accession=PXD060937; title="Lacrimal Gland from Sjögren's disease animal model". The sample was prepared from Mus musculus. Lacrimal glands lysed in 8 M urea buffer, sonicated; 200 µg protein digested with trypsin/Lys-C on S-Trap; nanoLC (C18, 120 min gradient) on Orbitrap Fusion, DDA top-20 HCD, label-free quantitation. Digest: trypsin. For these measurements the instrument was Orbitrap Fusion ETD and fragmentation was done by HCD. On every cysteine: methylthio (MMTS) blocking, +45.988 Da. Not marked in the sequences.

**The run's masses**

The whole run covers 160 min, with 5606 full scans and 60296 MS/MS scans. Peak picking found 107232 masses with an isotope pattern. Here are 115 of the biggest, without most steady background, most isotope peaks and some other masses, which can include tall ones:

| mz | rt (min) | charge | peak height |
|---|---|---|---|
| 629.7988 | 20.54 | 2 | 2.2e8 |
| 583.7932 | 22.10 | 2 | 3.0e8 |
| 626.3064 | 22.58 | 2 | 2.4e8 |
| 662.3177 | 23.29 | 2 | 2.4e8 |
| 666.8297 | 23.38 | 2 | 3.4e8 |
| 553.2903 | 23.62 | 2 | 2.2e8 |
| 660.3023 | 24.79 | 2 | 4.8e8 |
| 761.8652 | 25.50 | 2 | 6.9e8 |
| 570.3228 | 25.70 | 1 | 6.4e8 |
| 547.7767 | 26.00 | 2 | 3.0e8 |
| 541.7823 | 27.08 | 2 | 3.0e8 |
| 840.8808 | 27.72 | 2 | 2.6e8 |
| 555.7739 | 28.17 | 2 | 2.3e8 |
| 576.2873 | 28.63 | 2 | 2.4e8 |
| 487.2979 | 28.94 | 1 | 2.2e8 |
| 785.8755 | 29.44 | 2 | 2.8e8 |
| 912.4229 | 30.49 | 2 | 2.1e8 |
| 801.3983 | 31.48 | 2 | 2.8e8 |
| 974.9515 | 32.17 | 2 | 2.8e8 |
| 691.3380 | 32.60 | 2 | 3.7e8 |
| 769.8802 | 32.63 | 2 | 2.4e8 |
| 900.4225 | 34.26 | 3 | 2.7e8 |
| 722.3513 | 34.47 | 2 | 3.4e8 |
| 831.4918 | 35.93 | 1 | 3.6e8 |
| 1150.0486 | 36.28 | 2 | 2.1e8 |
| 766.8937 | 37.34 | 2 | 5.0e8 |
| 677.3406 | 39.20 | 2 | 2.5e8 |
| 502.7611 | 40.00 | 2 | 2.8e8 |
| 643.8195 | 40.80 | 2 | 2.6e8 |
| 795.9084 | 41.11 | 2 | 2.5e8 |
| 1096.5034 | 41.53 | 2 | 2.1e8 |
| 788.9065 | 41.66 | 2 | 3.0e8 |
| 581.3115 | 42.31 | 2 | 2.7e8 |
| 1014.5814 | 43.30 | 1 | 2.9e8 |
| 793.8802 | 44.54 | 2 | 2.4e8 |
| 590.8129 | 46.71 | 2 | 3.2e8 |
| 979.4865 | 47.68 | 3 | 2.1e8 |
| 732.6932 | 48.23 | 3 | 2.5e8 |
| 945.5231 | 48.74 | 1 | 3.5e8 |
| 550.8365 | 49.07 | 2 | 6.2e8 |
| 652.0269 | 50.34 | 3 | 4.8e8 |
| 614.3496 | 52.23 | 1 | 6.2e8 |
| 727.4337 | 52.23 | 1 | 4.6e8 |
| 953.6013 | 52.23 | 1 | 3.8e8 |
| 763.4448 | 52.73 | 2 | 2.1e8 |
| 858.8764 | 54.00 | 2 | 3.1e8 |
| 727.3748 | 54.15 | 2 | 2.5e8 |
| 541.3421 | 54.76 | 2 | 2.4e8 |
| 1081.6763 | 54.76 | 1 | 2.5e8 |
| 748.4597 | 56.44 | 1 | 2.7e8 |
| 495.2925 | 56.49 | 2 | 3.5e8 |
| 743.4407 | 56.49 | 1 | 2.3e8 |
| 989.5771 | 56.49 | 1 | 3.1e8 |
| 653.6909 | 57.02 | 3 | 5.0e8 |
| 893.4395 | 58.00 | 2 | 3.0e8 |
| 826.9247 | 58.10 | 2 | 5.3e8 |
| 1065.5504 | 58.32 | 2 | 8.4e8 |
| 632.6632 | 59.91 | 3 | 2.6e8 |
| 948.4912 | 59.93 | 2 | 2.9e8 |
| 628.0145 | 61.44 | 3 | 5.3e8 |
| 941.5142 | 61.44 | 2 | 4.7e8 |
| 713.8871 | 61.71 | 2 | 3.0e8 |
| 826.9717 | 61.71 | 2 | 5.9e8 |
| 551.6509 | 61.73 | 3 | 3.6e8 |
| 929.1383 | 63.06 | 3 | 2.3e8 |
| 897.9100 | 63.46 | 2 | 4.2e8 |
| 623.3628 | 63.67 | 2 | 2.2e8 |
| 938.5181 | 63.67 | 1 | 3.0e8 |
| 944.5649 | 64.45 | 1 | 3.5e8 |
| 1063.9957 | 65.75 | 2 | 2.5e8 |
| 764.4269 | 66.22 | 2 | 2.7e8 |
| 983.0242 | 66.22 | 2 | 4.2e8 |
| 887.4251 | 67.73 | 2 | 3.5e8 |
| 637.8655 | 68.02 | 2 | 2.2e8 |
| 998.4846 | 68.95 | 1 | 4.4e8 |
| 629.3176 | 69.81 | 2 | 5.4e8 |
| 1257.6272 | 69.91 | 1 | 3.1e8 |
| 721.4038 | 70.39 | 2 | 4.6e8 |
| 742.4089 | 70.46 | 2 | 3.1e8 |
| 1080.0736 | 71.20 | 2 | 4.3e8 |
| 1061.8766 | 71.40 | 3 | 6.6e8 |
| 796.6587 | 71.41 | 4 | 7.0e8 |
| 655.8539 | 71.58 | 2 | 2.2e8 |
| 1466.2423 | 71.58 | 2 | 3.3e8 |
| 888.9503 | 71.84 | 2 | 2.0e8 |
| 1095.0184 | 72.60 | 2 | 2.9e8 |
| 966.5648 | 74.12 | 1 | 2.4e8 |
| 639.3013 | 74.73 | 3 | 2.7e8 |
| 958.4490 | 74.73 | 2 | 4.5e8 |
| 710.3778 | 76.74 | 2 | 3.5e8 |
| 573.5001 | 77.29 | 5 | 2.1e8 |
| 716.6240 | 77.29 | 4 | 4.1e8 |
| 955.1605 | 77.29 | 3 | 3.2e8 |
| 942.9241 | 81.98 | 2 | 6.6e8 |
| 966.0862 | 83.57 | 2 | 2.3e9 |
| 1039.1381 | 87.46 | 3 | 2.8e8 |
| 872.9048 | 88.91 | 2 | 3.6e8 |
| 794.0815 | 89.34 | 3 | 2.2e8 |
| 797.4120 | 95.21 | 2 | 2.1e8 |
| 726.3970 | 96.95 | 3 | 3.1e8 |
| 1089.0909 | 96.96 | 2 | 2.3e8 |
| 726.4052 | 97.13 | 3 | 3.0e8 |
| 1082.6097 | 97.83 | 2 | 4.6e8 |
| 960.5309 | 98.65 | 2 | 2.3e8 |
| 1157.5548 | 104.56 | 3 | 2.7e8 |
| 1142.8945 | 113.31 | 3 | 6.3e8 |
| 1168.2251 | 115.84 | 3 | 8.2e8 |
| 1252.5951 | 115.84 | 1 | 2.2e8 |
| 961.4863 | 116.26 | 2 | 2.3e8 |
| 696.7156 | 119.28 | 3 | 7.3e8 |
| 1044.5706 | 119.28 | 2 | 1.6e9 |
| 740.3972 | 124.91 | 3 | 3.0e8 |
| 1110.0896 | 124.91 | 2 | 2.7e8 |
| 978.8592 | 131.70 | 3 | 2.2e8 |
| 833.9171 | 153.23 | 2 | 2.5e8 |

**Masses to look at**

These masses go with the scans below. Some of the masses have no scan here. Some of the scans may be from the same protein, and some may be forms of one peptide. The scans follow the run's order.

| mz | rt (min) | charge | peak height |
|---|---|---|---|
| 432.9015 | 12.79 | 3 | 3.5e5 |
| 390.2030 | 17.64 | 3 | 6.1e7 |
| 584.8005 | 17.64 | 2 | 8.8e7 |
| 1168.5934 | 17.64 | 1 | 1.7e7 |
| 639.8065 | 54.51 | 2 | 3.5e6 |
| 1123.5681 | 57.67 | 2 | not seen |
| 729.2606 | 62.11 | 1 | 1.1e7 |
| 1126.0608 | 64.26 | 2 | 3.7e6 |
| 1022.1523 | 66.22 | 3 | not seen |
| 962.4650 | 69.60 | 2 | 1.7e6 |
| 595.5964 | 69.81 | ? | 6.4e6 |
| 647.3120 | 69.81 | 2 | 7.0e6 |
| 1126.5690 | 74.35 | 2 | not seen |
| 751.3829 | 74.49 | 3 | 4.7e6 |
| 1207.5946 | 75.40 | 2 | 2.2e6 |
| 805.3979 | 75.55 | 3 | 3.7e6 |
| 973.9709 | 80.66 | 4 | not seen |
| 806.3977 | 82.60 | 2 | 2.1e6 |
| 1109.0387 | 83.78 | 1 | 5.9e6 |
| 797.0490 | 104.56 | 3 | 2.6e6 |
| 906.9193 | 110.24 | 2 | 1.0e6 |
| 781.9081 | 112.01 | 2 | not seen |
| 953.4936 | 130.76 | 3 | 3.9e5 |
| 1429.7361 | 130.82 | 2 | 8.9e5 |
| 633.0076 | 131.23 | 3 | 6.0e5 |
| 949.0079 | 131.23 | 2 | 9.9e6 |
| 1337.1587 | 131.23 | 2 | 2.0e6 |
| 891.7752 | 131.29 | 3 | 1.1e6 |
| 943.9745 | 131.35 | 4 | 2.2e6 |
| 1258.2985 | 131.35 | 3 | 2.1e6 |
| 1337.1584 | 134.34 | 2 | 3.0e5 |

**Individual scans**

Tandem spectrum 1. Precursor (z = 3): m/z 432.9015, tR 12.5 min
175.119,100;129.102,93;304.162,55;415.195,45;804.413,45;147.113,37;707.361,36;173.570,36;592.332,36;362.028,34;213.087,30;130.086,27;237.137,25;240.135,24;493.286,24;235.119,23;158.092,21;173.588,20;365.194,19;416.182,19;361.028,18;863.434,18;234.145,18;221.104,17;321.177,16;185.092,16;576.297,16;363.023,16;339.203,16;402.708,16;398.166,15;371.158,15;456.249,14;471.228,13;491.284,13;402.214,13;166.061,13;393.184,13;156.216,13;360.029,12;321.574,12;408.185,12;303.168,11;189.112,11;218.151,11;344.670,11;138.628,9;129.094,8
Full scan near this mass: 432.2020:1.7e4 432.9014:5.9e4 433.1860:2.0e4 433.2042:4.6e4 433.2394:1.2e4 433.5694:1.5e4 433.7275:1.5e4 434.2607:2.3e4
Proposed sequence: KQVHPDTGISSK 99%
Source protein: Histone H2B type 1-C/E/G (H2bc4, Q6ZWY9) (or a close relative)
Fragment ions: 147.113 y1, 234.145 y2, 321.177 y3, 491.284 y5, 592.332 y6, 707.361 y7, 804.413 y8, 402.708 y8++, 493.286 b4, 863.434 b8, 129.102 y1-H2O, 130.086 y1-NH3, 303.168 y3-H2O, 237.137 y5-H2O++, 576.297 y11-NH3++, 240.135 b2-NH3, 339.203 b3-NH3, 344.670 b6-NH3++, 365.194 int. QVH, 371.158 int. PDTG

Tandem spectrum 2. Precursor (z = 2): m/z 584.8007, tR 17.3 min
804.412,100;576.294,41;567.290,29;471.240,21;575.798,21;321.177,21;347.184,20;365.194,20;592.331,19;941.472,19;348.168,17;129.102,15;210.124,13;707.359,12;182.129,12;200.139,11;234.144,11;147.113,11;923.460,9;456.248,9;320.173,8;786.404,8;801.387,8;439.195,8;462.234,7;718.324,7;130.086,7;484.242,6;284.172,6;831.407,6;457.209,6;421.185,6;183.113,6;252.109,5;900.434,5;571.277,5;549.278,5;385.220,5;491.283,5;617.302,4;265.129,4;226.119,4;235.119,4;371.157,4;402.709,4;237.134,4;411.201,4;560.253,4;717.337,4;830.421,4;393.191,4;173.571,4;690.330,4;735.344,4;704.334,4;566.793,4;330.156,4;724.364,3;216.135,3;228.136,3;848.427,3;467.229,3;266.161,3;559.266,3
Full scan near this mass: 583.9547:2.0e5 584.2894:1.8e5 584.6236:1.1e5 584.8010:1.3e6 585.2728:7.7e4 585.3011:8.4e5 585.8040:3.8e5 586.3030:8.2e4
Against scan 1, this peptide measures about 128.10 Da lighter. Recurring here: that scan's y1, y2, y3, y5, y6, y7, y8 and y8++. Moved by the same mass: scan 1's b4 to 365.194 (b3 here), b8 to 735.344 (b7 here).
Proposed sequence: QVHPDTGISSK 99%
Source protein: Histone H2B type 1-C/E/G (H2bc4, Q6ZWY9) (or a close relative)
Fragment ions: 147.113 y1, 234.144 y2, 321.177 y3, 491.283 y5, 592.331 y6, 707.359 y7, 804.412 y8, 402.709 y8++, 941.472 y9, 471.240 y9++, 228.136 b2, 365.194 b3, 735.344 b7, 848.427 b8, 129.102 y1-H2O, 130.086 y1-NH3, 216.135 y2-H2O, 690.330 y7-NH3, 786.404 y8-H2O, 923.460 y9-H2O, 462.234 y9-H2O++, 210.124 b2-H2O, 347.184 b3-H2O, 348.168 b3-NH3, 559.266 b5-H2O, 560.253 b5-NH3, 717.337 b7-H2O, 718.324 b7-NH3, 830.421 b8-H2O, 831.407 b8-NH3, 200.139 a2, 575.798 precursor-H2O++, 576.294 precursor-NH3++, 235.119 int. HP, 237.134 int. VH, 371.157 int. PDTG, 484.242 int. PDTGI, 571.277 int. PDTGIS

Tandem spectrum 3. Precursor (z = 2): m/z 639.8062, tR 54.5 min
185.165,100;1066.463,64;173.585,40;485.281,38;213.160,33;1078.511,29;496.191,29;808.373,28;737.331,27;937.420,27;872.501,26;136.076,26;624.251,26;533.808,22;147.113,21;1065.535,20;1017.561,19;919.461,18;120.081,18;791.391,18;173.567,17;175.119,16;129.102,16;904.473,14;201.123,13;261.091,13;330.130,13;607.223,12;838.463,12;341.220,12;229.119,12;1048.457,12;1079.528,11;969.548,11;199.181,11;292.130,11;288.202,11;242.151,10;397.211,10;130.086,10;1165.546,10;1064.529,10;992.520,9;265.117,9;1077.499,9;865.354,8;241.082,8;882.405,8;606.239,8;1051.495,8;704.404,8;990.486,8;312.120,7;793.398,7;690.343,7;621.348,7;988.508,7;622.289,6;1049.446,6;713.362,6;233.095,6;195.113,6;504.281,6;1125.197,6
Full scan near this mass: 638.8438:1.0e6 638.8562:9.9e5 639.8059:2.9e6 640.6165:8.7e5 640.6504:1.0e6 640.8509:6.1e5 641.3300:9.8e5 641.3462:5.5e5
Proposed sequence: LVEEAIQCAEK 99%
Source protein: Enoyl-CoA hydratase, mitochondrial (Echs1, Q8BH95)
Fragment ions: 147.113 y1, 496.191 y4, 624.251 y5, 737.331 y6, 808.373 y7, 937.420 y8, 1066.463 y9, 213.160 b2, 129.102 y1-H2O, 130.086 y1-NH3, 606.239 y5-H2O, 607.223 y5-NH3, 1048.457 y9-H2O, 1049.446 y9-NH3, 185.165 a2, 312.120 int. EEA-H2O, 330.130 int. EEA

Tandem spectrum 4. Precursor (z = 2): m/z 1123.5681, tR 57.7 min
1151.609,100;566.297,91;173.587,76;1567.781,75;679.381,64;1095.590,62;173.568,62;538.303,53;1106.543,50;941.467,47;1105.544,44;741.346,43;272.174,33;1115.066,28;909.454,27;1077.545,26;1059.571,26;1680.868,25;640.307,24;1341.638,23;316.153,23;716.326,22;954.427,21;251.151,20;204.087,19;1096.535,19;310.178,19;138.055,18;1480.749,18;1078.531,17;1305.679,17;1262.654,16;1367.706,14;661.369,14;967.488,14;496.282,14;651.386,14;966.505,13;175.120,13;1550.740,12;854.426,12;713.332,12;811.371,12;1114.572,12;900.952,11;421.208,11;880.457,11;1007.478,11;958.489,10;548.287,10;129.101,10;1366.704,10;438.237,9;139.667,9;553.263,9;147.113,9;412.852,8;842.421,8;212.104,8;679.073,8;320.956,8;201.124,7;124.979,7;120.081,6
Proposed sequence: TVDLHISNSQPISLTSDQYK 99%
Source protein: Interferon regulatory factor 3 (Irf3, P70671)
Fragment ions: 147.113 y1, 310.178 y2, 438.237 y3, 553.263 y4, 640.307 y5, 741.346 y6, 854.426 y7, 941.467 y8, 1151.609 y10, 1366.704 y12, 1480.749 y13, 1567.781 y14, 1680.868 y15, 909.454 y16++, 201.124 b2, 316.153 b3, 566.297 b5, 679.381 b6, 880.457 b8, 967.488 b9, 1305.679 b12, 129.101 y1-H2O, 421.208 y3-NH3, 1262.654 y11-NH3, 1550.740 y14-NH3, 900.952 y16-NH3++, 548.287 b5-H2O, 661.369 b6-H2O, 1077.545 b10-H2O, 1078.531 b10-NH3, 538.303 a5, 651.386 a6, 1114.572 precursor-H2O++, 1115.066 precursor-NH3++, 251.151 int. LH, 1367.706 y12 M+1

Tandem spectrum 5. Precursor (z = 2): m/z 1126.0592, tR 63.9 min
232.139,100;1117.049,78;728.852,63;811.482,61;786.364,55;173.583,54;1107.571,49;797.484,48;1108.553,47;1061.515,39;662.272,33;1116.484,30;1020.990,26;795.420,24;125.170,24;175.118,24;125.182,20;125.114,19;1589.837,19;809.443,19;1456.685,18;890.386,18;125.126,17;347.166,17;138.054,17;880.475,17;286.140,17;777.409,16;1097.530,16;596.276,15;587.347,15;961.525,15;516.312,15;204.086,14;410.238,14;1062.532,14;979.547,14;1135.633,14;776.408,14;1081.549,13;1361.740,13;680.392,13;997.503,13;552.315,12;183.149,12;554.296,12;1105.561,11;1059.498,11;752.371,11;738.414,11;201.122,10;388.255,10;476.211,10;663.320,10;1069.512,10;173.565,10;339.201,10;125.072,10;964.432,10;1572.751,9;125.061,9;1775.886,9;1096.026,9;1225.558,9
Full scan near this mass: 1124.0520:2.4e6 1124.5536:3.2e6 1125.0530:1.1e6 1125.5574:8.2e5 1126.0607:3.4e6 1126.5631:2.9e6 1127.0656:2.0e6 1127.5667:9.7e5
Proposed sequence: LPLQLDDAIRPEVEGEEDGR 99%
Source protein: Aspartate--tRNA ligase, cytoplasmic (Dars1, Q922B2)
Fragment ions: 175.118 y1, 232.139 y2, 347.166 y3, 476.211 y4, 662.272 y6, 890.386 y8, 1116.484 y10, 1456.685 y13, 728.852 y13++, 786.364 y14++, 964.432 y17++, 1020.990 y18++, 1069.512 y19++, 680.392 b6, 795.420 b7, 979.547 b9, 1135.633 b10, 1361.740 b12, 1589.837 b14, 1775.886 b16, 777.409 b7-H2O, 961.525 b9-H2O, 183.149 a2, 1117.049 precursor-H2O++, 286.140 int. VEG, 339.201 int. PLQ

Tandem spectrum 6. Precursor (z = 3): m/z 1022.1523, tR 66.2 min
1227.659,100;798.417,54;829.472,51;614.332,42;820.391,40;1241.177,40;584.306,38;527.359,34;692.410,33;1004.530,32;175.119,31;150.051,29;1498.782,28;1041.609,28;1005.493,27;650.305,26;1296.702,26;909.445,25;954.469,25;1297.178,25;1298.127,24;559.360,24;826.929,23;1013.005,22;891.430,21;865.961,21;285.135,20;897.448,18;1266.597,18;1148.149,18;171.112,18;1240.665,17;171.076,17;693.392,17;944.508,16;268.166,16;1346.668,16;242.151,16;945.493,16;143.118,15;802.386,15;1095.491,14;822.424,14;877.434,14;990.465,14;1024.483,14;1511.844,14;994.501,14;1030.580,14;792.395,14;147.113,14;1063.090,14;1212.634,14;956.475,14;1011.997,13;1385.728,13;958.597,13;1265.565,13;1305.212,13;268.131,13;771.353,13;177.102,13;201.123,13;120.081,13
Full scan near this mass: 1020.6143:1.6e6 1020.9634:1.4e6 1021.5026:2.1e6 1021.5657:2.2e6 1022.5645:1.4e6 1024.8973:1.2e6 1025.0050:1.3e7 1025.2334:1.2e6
Proposed sequence: GFP(ox)GPP(ox)GP(ox)DGLPGSMGPP(ox)GTPSVDHGFLVTR 20%; else GFP(ox)GPP(ox)GPDGLPGSM(ox)GPP(ox)GTPSVDHGFLVTR 10%; else GFP(ox)GPPGP(ox)DGLP(ox)GSMGPP(ox)GTPSVDHGFLVTR 5%
The fragments leave the site open.
Source protein: Collagen alpha-1(IV) chain (Col4a1, P02463), if the peptide is right
Fragment ions (best match): 175.119 y1, 692.410 y6, 829.472 y7, 944.508 y8, 1227.659 y11, 614.332 y11++, 1385.728 y13, 1498.782 y14, 798.417 y15++, 826.929 y16++, 1013.005 y20++, 177.102 a2, 268.131 int. P(ox)GP, 268.166 int. GLP, 120.081 imm F

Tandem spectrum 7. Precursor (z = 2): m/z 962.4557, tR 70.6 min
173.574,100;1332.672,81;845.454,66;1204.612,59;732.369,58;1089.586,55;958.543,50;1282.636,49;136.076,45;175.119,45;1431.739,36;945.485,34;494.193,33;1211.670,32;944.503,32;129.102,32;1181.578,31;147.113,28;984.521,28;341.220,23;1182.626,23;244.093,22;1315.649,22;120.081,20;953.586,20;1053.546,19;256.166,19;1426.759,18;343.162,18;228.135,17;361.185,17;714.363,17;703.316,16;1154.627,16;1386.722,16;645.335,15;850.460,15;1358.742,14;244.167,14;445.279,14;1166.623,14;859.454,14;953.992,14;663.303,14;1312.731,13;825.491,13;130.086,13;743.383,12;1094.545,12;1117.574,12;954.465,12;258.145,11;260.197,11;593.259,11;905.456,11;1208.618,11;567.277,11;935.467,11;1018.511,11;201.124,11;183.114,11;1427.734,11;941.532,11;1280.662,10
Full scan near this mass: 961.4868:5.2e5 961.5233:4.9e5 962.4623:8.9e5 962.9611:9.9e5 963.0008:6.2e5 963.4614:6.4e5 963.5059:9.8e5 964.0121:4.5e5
Proposed sequence: LNGEDITSDEYLENALK 90%
Source protein: Guanylate-binding protein 9 (Gbp9, Q8BTS3)
Fragment ions: 147.113 y1, 260.197 y2, 445.279 y4, 850.460 y7, 1094.545 y9, 1181.578 y10, 1282.636 y11, 228.135 b2, 129.102 y1-H2O, 130.086 y1-NH3, 136.076 imm Y

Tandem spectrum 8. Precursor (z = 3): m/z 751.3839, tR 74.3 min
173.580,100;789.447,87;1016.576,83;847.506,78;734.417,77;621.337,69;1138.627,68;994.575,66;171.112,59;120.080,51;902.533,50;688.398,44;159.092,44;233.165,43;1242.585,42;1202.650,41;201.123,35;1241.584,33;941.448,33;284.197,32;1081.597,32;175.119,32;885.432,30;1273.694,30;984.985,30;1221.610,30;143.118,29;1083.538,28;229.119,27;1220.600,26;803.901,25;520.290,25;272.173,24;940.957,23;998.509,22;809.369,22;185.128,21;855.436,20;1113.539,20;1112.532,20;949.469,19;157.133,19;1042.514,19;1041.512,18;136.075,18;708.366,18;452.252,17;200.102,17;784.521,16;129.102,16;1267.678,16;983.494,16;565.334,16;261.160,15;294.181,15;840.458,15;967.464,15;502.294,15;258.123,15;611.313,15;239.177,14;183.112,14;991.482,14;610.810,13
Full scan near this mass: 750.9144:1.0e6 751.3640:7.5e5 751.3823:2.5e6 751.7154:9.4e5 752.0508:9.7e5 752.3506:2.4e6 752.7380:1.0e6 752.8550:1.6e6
Proposed sequence: VALAQYSDALHNEFQLGTFK 99%
Source protein: Collagen alpha-5(VI) chain (Col6a5, A6H584) (or a close relative)
Fragment ions: 294.181 y2, 452.252 y4, 565.334 y5, 840.458 y7, 1083.538 y9, 1220.600 y10, 610.810 y10++, 803.901 y14++, 885.432 y15++, 949.469 y16++, 984.985 y17++, 1041.512 y18++, 171.112 b2, 284.197 b3, 129.102 y1-H2O, 940.957 y16-NH3++, 143.118 a2, 120.080 imm F, 136.075 imm Y, 611.313 y10++ M+1, 1221.610 y10 M+1
Probable second peptide in the scan: EVAWNLTSVDLVR/2 at m/z 751.40, with 175.119 y1, 229.119 b2, 688.398 y6, 789.447 y7, 902.533 y8, 1016.576 y9, 1202.650 y10, 1273.694 y11

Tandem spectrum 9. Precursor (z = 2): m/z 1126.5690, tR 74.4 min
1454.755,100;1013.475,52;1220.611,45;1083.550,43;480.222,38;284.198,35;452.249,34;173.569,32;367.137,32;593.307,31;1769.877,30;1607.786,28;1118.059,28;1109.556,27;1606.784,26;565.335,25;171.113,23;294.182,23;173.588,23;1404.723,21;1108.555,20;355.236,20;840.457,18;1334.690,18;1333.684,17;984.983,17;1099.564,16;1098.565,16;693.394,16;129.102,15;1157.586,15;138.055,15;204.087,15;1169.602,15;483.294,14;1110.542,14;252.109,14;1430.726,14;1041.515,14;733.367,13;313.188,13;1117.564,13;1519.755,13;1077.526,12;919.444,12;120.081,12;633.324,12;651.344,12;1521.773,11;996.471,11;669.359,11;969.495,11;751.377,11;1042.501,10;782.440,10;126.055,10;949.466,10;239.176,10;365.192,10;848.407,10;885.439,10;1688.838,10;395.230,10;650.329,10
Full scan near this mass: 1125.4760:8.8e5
The same neutral mass as scan 8, in a different charge state and at about the same time. Recurring here: that scan's y5, y7, y9, y10, y15++, y16++, y17++ and y18++.
Proposed sequence: VALAQYSDALHNEFQLGTFK 99%
Source protein: Collagen alpha-5(VI) chain (Col6a5, A6H584) (or a close relative)
Fragment ions: 294.182 y2, 395.230 y3, 452.249 y4, 565.335 y5, 693.394 y6, 840.457 y7, 969.495 y8, 1083.550 y9, 1220.611 y10, 1333.684 y11, 1404.723 y12, 1519.755 y13, 1606.784 y14, 1769.877 y15, 885.439 y15++, 949.466 y16++, 984.983 y17++, 1041.515 y18++, 171.113 b2, 284.198 b3, 355.236 b4, 483.294 b5, 848.407 b8, 919.444 b9, 1169.602 b11, 129.102 y1-H2O, 751.377 y13-H2O++, 633.324 b12-H2O++, 1117.564 precursor-H2O++, 1118.059 precursor-NH3++, 252.109 int. HN, 313.188 int. LAQ, 365.192 int. LHN, 120.081 imm F, 1334.690 y11 M+1, 1607.786 y14 M+1

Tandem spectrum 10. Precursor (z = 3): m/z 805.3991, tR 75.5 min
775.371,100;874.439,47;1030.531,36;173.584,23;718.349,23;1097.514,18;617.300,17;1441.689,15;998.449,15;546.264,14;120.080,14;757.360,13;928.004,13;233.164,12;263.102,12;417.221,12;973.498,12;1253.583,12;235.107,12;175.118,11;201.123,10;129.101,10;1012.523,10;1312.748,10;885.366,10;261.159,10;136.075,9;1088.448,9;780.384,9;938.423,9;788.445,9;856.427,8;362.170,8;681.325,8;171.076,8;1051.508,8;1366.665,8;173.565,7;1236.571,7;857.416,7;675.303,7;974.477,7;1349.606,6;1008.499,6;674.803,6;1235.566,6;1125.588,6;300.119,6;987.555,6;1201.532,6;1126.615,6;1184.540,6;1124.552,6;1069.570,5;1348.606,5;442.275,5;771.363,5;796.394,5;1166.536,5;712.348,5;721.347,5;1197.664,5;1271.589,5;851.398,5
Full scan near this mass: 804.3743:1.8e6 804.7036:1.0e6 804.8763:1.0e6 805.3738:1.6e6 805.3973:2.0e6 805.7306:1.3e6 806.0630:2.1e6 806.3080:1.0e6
Proposed sequence: STEPCAHLLVSSIGVVGTAEQNR 99%
Source protein: D-dopachrome decarboxylase (Ddt, O35215)
Fragment ions: 175.118 y1, 417.221 y3, 546.264 y4, 617.300 y5, 718.349 y6, 775.371 y7, 874.439 y8, 973.498 y9, 1030.531 y10, 885.366 b8, 998.449 b9, 1097.514 b10, 1184.540 b11, 1271.589 b12, 1441.689 b14, 721.347 b14++, 757.360 y7-H2O, 856.427 y8-H2O, 857.416 y8-NH3, 1012.523 y10-H2O, 171.076 b2-H2O, 300.119 b3-H2O, 1166.536 b11-H2O, 1366.665 b13-H2O, 712.348 b14-H2O++, 201.123 int. SI, 681.325 int. PCAHLL

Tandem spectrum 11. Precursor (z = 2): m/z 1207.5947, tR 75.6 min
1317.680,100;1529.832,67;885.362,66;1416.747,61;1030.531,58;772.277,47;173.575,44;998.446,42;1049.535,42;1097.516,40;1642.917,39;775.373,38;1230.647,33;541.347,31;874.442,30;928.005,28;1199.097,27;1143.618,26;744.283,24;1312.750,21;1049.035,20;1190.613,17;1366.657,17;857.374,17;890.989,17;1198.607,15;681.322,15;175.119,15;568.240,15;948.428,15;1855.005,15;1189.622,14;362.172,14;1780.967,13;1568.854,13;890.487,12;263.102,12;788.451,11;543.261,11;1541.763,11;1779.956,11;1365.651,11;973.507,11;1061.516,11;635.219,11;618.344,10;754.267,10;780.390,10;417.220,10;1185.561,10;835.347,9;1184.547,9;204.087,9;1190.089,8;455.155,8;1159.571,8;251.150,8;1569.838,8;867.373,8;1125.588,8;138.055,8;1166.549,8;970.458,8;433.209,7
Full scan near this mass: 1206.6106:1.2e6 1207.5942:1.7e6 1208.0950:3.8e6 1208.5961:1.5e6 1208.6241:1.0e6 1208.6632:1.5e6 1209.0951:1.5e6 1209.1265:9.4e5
Same neutral mass as scan 10, at another charge and at about the same time. Recurring here: scan 10's b10, b11, y1, y3, y7, y8, y9 and y10.
Proposed sequence: STEPCAHLLVSSIGVVGTAEQNR 99%
Source protein: D-dopachrome decarboxylase (Ddt, O35215)
Fragment ions: 175.119 y1, 417.220 y3, 775.373 y7, 874.442 y8, 973.507 y9, 1030.531 y10, 1143.618 y11, 1230.647 y12, 1317.680 y13, 1416.747 y14, 1529.832 y15, 1642.917 y16, 890.487 y17++, 1049.035 y20++, 635.219 b6, 772.277 b7, 885.362 b8, 998.446 b9, 1097.516 b10, 1184.547 b11, 754.267 b7-H2O, 1366.657 b13-H2O, 744.283 a7, 251.150 int. HL, 455.155 int. PCAH, 568.240 int. PCAHL, 681.322 int. PCAHLL, 890.989 y17++ M+1, 1049.535 y20++ M+1

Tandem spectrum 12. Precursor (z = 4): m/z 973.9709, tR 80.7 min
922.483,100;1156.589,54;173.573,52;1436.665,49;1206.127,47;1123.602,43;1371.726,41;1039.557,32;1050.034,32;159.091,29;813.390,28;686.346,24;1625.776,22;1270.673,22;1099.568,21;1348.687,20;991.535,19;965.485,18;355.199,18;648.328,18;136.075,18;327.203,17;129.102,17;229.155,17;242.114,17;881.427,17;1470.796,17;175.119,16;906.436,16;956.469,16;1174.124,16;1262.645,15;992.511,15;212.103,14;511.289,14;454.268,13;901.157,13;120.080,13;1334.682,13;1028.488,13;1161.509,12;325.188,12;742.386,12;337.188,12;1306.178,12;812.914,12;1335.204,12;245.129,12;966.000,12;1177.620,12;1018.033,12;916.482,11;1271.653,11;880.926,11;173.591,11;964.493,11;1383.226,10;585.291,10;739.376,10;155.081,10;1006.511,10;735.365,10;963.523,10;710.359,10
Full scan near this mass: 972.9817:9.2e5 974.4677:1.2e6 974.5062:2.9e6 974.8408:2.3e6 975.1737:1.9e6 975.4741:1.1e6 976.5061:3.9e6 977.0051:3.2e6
Proposed sequence: RPPGPASQSLWGNPTQYPFWPGGMDEPSITDLHTR 90%
Source protein: Superkiller complex protein 2 (Skic2, Q6NZR5)
Fragment ions: 175.119 y1, 742.386 y6, 1039.557 y9, 1625.776 y15, 813.390 y15++, 906.436 y16++, 1028.488 y18++, 991.535 b10, 1177.620 b11, 1348.687 b13, 120.080 imm F, 136.075 imm Y, 159.091 imm W
Probable second peptide in the scan: GVPGSIVNVSSM(ox)VAHVTFPNLITYSSTK/3 at m/z 974.51, with 511.289 b6, 585.291 y5, 1123.602 y10, 1270.673 y11, 1371.726 y12, 1470.796 y13

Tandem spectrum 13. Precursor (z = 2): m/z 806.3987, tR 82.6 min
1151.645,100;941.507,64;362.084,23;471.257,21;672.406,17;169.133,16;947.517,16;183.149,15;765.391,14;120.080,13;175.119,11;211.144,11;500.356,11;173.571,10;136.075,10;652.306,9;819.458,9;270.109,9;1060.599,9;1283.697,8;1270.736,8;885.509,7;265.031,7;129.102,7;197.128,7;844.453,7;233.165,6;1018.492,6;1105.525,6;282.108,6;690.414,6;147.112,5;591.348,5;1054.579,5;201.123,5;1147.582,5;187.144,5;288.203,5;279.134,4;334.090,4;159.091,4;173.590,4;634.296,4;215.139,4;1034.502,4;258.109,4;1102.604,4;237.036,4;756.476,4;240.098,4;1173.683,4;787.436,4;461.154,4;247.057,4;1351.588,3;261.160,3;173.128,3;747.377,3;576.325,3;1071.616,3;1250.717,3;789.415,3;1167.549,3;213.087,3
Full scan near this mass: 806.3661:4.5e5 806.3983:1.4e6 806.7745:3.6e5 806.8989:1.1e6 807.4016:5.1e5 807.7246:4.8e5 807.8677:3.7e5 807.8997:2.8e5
Proposed sequence: DCPVPLPGDGDLLVR 98%
Source protein: Prostaglandin reductase-3 (Ptgr3, Q8BGC4)
Fragment ions: 175.119 y1, 500.356 y4, 672.406 y6, 787.436 y7, 844.453 y8, 941.507 y9, 471.257 y9++, 1151.645 y11, 576.325 y11++, 1250.717 y12, 265.031 b2, 362.084 b3, 461.154 b4, 237.036 a2, 334.090 a3, 169.133 int. PV-CO, 183.149 int. PL-CO, 197.128 int. PV, 211.144 int. PL, 247.057 int. CP, 270.109 int. PGD

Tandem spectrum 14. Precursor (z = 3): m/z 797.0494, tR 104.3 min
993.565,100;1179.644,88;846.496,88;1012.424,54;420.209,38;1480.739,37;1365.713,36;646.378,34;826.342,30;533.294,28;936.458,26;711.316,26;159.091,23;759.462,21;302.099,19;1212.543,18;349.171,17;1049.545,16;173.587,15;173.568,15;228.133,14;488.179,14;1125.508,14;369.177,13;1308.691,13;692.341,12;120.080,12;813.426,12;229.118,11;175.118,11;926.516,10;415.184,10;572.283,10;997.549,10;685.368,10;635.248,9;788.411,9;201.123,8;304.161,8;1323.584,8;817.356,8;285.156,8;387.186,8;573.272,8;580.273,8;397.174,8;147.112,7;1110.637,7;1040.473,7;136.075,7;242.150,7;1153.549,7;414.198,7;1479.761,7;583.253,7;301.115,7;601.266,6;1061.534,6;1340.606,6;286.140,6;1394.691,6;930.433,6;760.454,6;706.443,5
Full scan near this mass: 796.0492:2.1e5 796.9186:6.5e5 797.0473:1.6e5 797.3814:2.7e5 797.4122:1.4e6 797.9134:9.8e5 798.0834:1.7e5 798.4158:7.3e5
Proposed sequence: GPTHLDAPFLQSLWDMFEER 99%
Source protein: Collagen alpha-5(VI) chain (Col6a5, A6H584)
Fragment ions: 175.118 y1, 304.161 y2, 580.273 y4, 711.316 y5, 826.342 y6, 1012.424 y7, 1125.508 y8, 1212.543 y9, 1340.606 y10, 692.341 b7, 936.458 b9, 1049.545 b10, 1323.584 y10-NH3, 228.133 a3, 120.080 imm F, 159.091 imm W
Probable second peptide in the scan: INGEWFSILLASDK/2 at m/z 796.92, with 147.112 y1, 285.156 b3, 349.171 y3, 414.198 b4, 420.209 y4, 533.294 y5, 646.378 y6, 759.462 y7, 846.496 y8, 993.565 y9, 1179.644 y10, 1308.691 y11, 1365.713 y12, 1479.761 y13

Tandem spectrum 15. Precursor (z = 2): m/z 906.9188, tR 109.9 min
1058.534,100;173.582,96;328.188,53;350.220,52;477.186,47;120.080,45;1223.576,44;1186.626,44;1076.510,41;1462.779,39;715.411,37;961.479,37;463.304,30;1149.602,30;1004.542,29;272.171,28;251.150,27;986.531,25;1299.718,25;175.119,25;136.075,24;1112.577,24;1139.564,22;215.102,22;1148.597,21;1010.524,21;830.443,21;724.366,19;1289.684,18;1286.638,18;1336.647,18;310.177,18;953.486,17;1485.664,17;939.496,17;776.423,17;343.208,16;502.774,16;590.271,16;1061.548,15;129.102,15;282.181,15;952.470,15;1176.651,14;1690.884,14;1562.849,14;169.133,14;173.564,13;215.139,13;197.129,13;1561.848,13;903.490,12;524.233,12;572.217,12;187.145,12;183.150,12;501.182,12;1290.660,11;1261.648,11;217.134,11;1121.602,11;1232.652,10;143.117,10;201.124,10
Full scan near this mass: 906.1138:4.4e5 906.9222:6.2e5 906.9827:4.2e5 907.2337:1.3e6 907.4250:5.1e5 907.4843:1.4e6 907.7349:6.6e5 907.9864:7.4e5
Proposed sequence: (ac)-ATLCLFDMDGTLTAPR 99%
Source protein: Phosphomannomutase 2 (Pmm2, Q9Z2M7)
Fragment ions: 175.119 y1, 272.171 y2, 343.208 y3, 715.411 y7, 830.443 y8, 961.479 y9, 1076.510 y10, 1223.576 y11, 1336.647 y12, 1485.664 y13, 215.102 b2, 328.188 b3, 477.186 b4, 590.271 b5, 310.177 b3-H2O, 120.080 imm F

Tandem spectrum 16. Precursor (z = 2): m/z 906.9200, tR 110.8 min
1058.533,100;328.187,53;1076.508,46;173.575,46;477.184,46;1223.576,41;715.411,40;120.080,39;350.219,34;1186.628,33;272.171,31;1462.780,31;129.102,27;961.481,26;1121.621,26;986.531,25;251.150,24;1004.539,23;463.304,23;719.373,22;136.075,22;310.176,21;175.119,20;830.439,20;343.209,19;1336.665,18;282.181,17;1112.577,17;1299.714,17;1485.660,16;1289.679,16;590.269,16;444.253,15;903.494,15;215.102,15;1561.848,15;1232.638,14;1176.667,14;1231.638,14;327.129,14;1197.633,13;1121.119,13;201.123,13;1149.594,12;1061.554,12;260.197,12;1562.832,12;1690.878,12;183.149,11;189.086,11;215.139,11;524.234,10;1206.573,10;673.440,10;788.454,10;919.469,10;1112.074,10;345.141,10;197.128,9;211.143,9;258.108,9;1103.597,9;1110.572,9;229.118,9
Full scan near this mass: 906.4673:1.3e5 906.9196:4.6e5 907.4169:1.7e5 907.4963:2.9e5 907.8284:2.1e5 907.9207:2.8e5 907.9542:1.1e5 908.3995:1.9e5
Same precursor as scan 15. Recurring here: that scan's y3, y7, y8, y9, y10, y11, y12 and y13.
Proposed sequence: (ac)-ATLCLFDMDGTLTAPR 99%
Source protein: Phosphomannomutase 2 (Pmm2, Q9Z2M7)
Fragment ions: 175.119 y1, 272.171 y2, 343.209 y3, 444.253 y4, 715.411 y7, 830.439 y8, 961.481 y9, 1076.508 y10, 1223.576 y11, 1336.665 y12, 1485.660 y13, 215.102 b2, 328.187 b3, 477.184 b4, 590.269 b5, 310.176 b3-H2O, 120.080 imm F

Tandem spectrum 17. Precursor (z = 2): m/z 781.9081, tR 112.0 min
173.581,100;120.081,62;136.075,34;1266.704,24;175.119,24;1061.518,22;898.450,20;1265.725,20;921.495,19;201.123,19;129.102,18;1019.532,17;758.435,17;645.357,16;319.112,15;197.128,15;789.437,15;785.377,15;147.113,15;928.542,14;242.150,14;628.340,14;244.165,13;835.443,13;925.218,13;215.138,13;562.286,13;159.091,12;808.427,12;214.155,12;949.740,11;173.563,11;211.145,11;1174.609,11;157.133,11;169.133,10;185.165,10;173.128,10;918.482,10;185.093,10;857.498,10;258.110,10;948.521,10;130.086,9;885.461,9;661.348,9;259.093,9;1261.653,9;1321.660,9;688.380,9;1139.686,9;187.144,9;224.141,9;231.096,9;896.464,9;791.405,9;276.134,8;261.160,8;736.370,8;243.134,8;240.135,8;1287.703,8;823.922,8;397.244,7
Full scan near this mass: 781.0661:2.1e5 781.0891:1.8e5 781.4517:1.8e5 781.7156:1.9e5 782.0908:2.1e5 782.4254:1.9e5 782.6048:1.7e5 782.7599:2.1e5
Proposed sequence: QLFLYLSAEYSTK 99%
Source protein: Signal peptidase complex subunit 3 (Spcs3, Q6ZWQ7) (or a close relative)
Fragment ions: 147.113 y1, 785.377 y7, 898.450 y8, 1061.518 y9, 1174.609 y10, 1321.660 y11, 661.348 y11++, 242.150 b2, 129.102 y1-H2O, 130.086 y1-NH3, 224.141 b2-H2O, 214.155 a2, 120.081 imm F, 136.075 imm Y

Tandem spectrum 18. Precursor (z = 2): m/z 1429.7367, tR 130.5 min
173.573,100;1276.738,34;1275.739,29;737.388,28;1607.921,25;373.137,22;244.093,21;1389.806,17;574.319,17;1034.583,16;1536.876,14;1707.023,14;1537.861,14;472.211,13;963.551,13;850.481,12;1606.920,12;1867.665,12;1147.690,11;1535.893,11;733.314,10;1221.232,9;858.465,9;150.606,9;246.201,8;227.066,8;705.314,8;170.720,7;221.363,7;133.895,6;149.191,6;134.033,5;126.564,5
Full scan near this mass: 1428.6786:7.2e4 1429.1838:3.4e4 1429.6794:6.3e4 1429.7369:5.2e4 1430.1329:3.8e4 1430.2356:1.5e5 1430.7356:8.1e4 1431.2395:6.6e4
Proposed sequence: DQEVNFQEYVAFLGALALIYNEALK 99%
Source protein: Protein S100-A6 (S100a6, P14069)
Fragment ions: 574.319 y5, 737.388 y6, 850.481 y7, 963.551 y8, 1034.583 y9, 1147.690 y10, 1275.739 y12, 1535.893 y14, 1606.920 y15, 244.093 b2, 373.137 b3, 472.211 b4, 733.314 b6, 227.066 b2-NH3, 1276.738 y12 M+1

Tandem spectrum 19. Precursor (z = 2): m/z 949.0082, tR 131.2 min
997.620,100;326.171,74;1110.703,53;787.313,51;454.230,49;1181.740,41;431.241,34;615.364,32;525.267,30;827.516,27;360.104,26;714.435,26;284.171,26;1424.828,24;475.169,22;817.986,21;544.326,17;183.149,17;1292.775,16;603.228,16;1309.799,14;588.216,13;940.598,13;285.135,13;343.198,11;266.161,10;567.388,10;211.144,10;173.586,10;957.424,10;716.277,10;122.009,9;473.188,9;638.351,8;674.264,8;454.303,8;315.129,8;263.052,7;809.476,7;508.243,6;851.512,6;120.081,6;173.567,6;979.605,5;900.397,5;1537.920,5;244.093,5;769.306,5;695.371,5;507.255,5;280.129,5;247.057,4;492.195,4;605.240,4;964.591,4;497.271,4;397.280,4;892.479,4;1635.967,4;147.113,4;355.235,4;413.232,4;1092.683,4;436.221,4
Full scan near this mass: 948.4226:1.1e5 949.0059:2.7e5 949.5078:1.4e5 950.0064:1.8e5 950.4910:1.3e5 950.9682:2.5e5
Proposed sequence: (ac)-ACPLDQAIGLLVAIFHK 99%
Source protein: Protein S100-A6 (S100a6, P14069)
Fragment ions: 147.113 y1, 284.171 y2, 431.241 y3, 544.326 y4, 615.364 y5, 714.435 y6, 827.516 y7, 940.598 y8, 997.620 y9, 1110.703 y10, 1181.740 y11, 1309.799 y12, 1424.828 y13, 1537.920 y14, 817.986 y15++, 892.479 y16++, 263.052 b2, 360.104 b3, 473.188 b4, 588.216 b5, 716.277 b6, 787.313 b7, 900.397 b8, 957.424 b9, 266.161 y2-H2O, 413.232 y3-H2O, 1292.775 y12-NH3, 809.476 y15-NH3++, 769.306 b7-H2O, 183.149 int. PL-CO, 211.144 int. PL, 244.093 int. DQ, 247.057 int. CP, 285.135 int. FH, 315.129 int. DQA, 326.171 int. PLD, 355.235 int. AIGL, 397.280 int. IGLL, 454.230 int. PLDQ, 475.169 int. CPLD, 525.267 int. PLDQA, 638.351 int. PLDQAI, 120.081 imm F

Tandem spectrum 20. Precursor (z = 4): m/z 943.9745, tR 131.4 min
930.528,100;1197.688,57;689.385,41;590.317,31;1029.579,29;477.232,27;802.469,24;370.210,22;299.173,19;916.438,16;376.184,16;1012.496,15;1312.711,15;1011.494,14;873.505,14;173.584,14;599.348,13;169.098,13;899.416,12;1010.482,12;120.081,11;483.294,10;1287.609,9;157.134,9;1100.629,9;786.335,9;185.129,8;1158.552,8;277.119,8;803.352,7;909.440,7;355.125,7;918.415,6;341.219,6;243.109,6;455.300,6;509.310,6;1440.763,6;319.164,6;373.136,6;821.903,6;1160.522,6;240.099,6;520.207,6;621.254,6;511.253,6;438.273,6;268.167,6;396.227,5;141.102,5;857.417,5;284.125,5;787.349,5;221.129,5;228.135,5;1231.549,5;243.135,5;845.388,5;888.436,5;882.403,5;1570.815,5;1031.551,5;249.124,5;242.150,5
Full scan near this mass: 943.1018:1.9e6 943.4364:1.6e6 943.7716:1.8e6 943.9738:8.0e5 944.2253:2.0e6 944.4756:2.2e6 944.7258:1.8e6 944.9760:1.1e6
Proposed sequence: ALNALCNGLIEELNQALETFEQDPAVGAIVLTGGDK 99%
Source protein: Enoyl-CoA hydratase, mitochondrial (Echs1, Q8BH95)
Fragment ions: 319.164 y3, 376.184 y4, 477.232 y5, 590.317 y6, 689.385 y7, 802.469 y8, 873.505 y9, 930.528 y10, 1100.629 y12, 1197.688 y13, 599.348 y13++, 1312.711 y14, 1440.763 y15, 185.129 b2, 299.173 b3, 370.210 b4, 483.294 b5, 803.352 b8, 916.438 b9, 1287.609 b12, 786.335 b8-NH3, 899.416 b9-NH3, 1012.496 b10-NH3, 157.134 a2, 455.300 a5, 141.102 int. PA-CO, 169.098 int. PA, 221.129 int. TF-CO, 228.135 int. LN, 242.150 int. GAI, 243.109 int. NQ, 243.135 int. IE, 249.124 int. TF, 268.167 int. PAV, 277.119 int. FE, 284.125 int. DPA, 341.219 int. VGAI, 355.125 int. EQD-H2O, 373.136 int. EQD, 396.227 int. PAVGA, 509.310 int. PAVGAI, 520.207 int. FEQD, 120.081 imm F

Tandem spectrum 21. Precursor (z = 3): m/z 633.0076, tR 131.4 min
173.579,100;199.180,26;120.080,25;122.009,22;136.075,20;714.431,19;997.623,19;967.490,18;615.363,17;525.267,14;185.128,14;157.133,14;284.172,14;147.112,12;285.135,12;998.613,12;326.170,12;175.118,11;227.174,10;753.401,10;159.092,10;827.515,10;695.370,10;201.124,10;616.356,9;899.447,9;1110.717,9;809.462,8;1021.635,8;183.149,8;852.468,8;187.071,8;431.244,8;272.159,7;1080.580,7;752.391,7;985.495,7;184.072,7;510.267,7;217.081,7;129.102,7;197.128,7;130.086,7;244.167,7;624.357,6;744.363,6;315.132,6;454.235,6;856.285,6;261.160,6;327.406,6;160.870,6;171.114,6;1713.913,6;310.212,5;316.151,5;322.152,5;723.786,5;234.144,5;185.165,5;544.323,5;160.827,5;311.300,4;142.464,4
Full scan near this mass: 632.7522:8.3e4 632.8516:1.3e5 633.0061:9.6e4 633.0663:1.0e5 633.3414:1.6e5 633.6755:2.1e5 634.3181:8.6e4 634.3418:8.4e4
Same neutral mass as scan 19, at another charge and at about the same time. Recurring here: scan 19's y2, y3, y4, y5, y6, y7, y9 and y10.
Proposed sequence: (ac)-ACPLDQAIGLLVAIFHK 99%
Source protein: Protein S100-A6 (S100a6, P14069)
Fragment ions: 147.112 y1, 284.172 y2, 431.244 y3, 544.323 y4, 615.363 y5, 714.431 y6, 827.515 y7, 997.623 y9, 1110.717 y10, 129.102 y1-H2O, 130.086 y1-NH3, 315.132 int. DQA, 326.170 int. PLD, 525.267 int. PLDQA, 120.080 imm F

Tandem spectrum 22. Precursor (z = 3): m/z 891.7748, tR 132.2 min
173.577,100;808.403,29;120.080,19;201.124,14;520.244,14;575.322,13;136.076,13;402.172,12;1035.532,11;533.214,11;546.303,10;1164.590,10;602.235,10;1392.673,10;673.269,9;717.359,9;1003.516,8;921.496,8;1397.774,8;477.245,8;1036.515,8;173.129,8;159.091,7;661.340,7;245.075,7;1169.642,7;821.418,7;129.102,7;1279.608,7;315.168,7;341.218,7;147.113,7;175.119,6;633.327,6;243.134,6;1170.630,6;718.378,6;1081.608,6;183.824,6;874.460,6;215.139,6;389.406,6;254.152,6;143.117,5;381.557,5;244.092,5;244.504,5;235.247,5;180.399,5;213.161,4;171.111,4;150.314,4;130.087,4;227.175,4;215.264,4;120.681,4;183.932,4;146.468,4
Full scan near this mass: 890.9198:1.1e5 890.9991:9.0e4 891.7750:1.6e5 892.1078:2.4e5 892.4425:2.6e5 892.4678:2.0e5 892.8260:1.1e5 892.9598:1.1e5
Proposed sequence: SDLGFITFDITADLENIFDWNVK 90%
Source protein: Signal peptidase complex subunit 3 (Spcs3, Q6ZWQ7)
Fragment ions: 147.113 y1, 546.303 y4, 661.340 y5, 808.403 y6, 921.496 y7, 1035.532 y8, 1164.590 y9, 1392.673 y11, 520.244 b5, 633.327 b6, 129.102 y1-H2O, 130.087 y1-NH3, 120.080 imm F, 159.091 imm W

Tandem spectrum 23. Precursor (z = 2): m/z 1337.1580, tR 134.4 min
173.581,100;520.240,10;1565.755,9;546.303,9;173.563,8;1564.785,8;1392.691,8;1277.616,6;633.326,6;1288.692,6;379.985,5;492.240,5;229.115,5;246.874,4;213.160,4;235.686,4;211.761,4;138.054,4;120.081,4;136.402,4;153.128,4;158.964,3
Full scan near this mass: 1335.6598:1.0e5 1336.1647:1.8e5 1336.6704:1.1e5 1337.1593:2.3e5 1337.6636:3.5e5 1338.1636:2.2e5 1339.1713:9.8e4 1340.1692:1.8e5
The same neutral mass as scan 22, in a different charge state, but 2 min later. The peaks in common include that scan's b5, b6, y4 and y11.
Proposed sequence: SDLGFITFDITADLENIFDWNVK 60%
Source protein: Signal peptidase complex subunit 3 (Spcs3, Q6ZWQ7), if the peptide is right
Fragment ions: 546.303 y4, 1392.691 y11, 1564.785 y13, 520.240 b5, 633.326 b6, 120.081 imm F

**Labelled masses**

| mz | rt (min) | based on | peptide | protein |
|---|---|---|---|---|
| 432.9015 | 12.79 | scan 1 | KQVHPDTGISSK | H2bc4 (or a close relative) |
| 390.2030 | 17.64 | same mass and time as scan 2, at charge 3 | QVHPDTGISSK | H2bc4 (or a close relative) |
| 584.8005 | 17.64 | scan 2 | QVHPDTGISSK | H2bc4 (or a close relative) |
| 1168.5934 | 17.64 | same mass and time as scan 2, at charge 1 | QVHPDTGISSK | H2bc4 (or a close relative) |
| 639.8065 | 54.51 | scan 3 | LVEEAIQCAEK | Echs1 |
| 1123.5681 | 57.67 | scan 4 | TVDLHISNSQPISLTSDQYK | Irf3 |
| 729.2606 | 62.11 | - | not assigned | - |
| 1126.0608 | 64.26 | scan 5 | LPLQLDDAIRPEVEGEEDGR | Dars1 |
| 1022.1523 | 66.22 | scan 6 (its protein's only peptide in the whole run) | GFP(ox)GPP(ox)GP(ox)DGLPGSMGPP(ox)GTPSVDHGFLVTR (only a guess) | Col4a1, if the peptide is right (rests on one peptide) |
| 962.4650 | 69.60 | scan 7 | LNGEDITSDEYLENALK | Gbp9 |
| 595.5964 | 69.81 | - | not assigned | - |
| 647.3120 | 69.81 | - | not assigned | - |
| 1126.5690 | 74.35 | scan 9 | VALAQYSDALHNEFQLGTFK | Col6a5 (or a close relative) |
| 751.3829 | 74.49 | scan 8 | VALAQYSDALHNEFQLGTFK | Col6a5 (or a close relative) |
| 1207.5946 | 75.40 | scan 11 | STEPCAHLLVSSIGVVGTAEQNR | Ddt |
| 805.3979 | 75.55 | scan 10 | STEPCAHLLVSSIGVVGTAEQNR | Ddt |
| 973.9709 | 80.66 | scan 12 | RPPGPASQSLWGNPTQYPFWPGGMDEPSITDLHTR | Skic2 |
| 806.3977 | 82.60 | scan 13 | DCPVPLPGDGDLLVR | Ptgr3 |
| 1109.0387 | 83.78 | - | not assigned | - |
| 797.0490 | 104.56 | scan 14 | GPTHLDAPFLQSLWDMFEER | Col6a5 |
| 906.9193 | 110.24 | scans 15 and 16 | (ac)-ATLCLFDMDGTLTAPR | Pmm2 |
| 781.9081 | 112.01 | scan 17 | QLFLYLSAEYSTK | Spcs3 (or a close relative) |
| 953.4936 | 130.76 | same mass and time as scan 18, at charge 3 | DQEVNFQEYVAFLGALALIYNEALK | S100a6 |
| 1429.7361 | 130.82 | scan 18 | DQEVNFQEYVAFLGALALIYNEALK | S100a6 |
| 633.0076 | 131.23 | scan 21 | (ac)-ACPLDQAIGLLVAIFHK | S100a6 |
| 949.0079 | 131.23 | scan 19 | (ac)-ACPLDQAIGLLVAIFHK | S100a6 |
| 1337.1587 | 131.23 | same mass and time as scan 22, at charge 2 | SDLGFITFDITADLENIFDWNVK | Spcs3 |
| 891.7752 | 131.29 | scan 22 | SDLGFITFDITADLENIFDWNVK | Spcs3 |
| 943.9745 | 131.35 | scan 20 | ALNALCNGLIEELNQALETFEQDPAVGAIVLTGGDK | Echs1 |
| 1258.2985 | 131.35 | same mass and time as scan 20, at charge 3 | ALNALCNGLIEELNQALETFEQDPAVGAIVLTGGDK | Echs1 |
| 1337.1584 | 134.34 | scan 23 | SDLGFITFDITADLENIFDWNVK (uncertain) | Spcs3, if the peptide is right |

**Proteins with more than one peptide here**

- Scans 1 and 2: 2 peptides of Histone H2B type 1-C/E/G (H2bc4, Q6ZWY9). These scans cover residues 47-58 of its 126 residues. Each could also come from a close relative.
- Scans 3 and 20: 2 peptides of Enoyl-CoA hydratase, mitochondrial (Echs1, Q8BH95). These scans cover residues 57-92 and 218-228 of its 290 residues.
- Scans 8, 9 and 14: 2 peptides of Collagen alpha-5(VI) chain (Col6a5, A6H584). These scans cover residues 69-88 and 1310-1329 of its 2640 residues. 1 of the peptides could also come from a close relative.
- Scans 17 and 22: 2 peptides of Signal peptidase complex subunit 3 (Spcs3, Q6ZWQ7). These scans cover residues 61-96 of its 180 residues. 1 of the peptides could also come from a close relative. Scan 23 may belong here too.
- Scans 18, 19 and 21: 2 peptides of Protein S100-A6 (S100a6, P14069). These scans cover residues 2-18 and 65-89 of its 89 residues.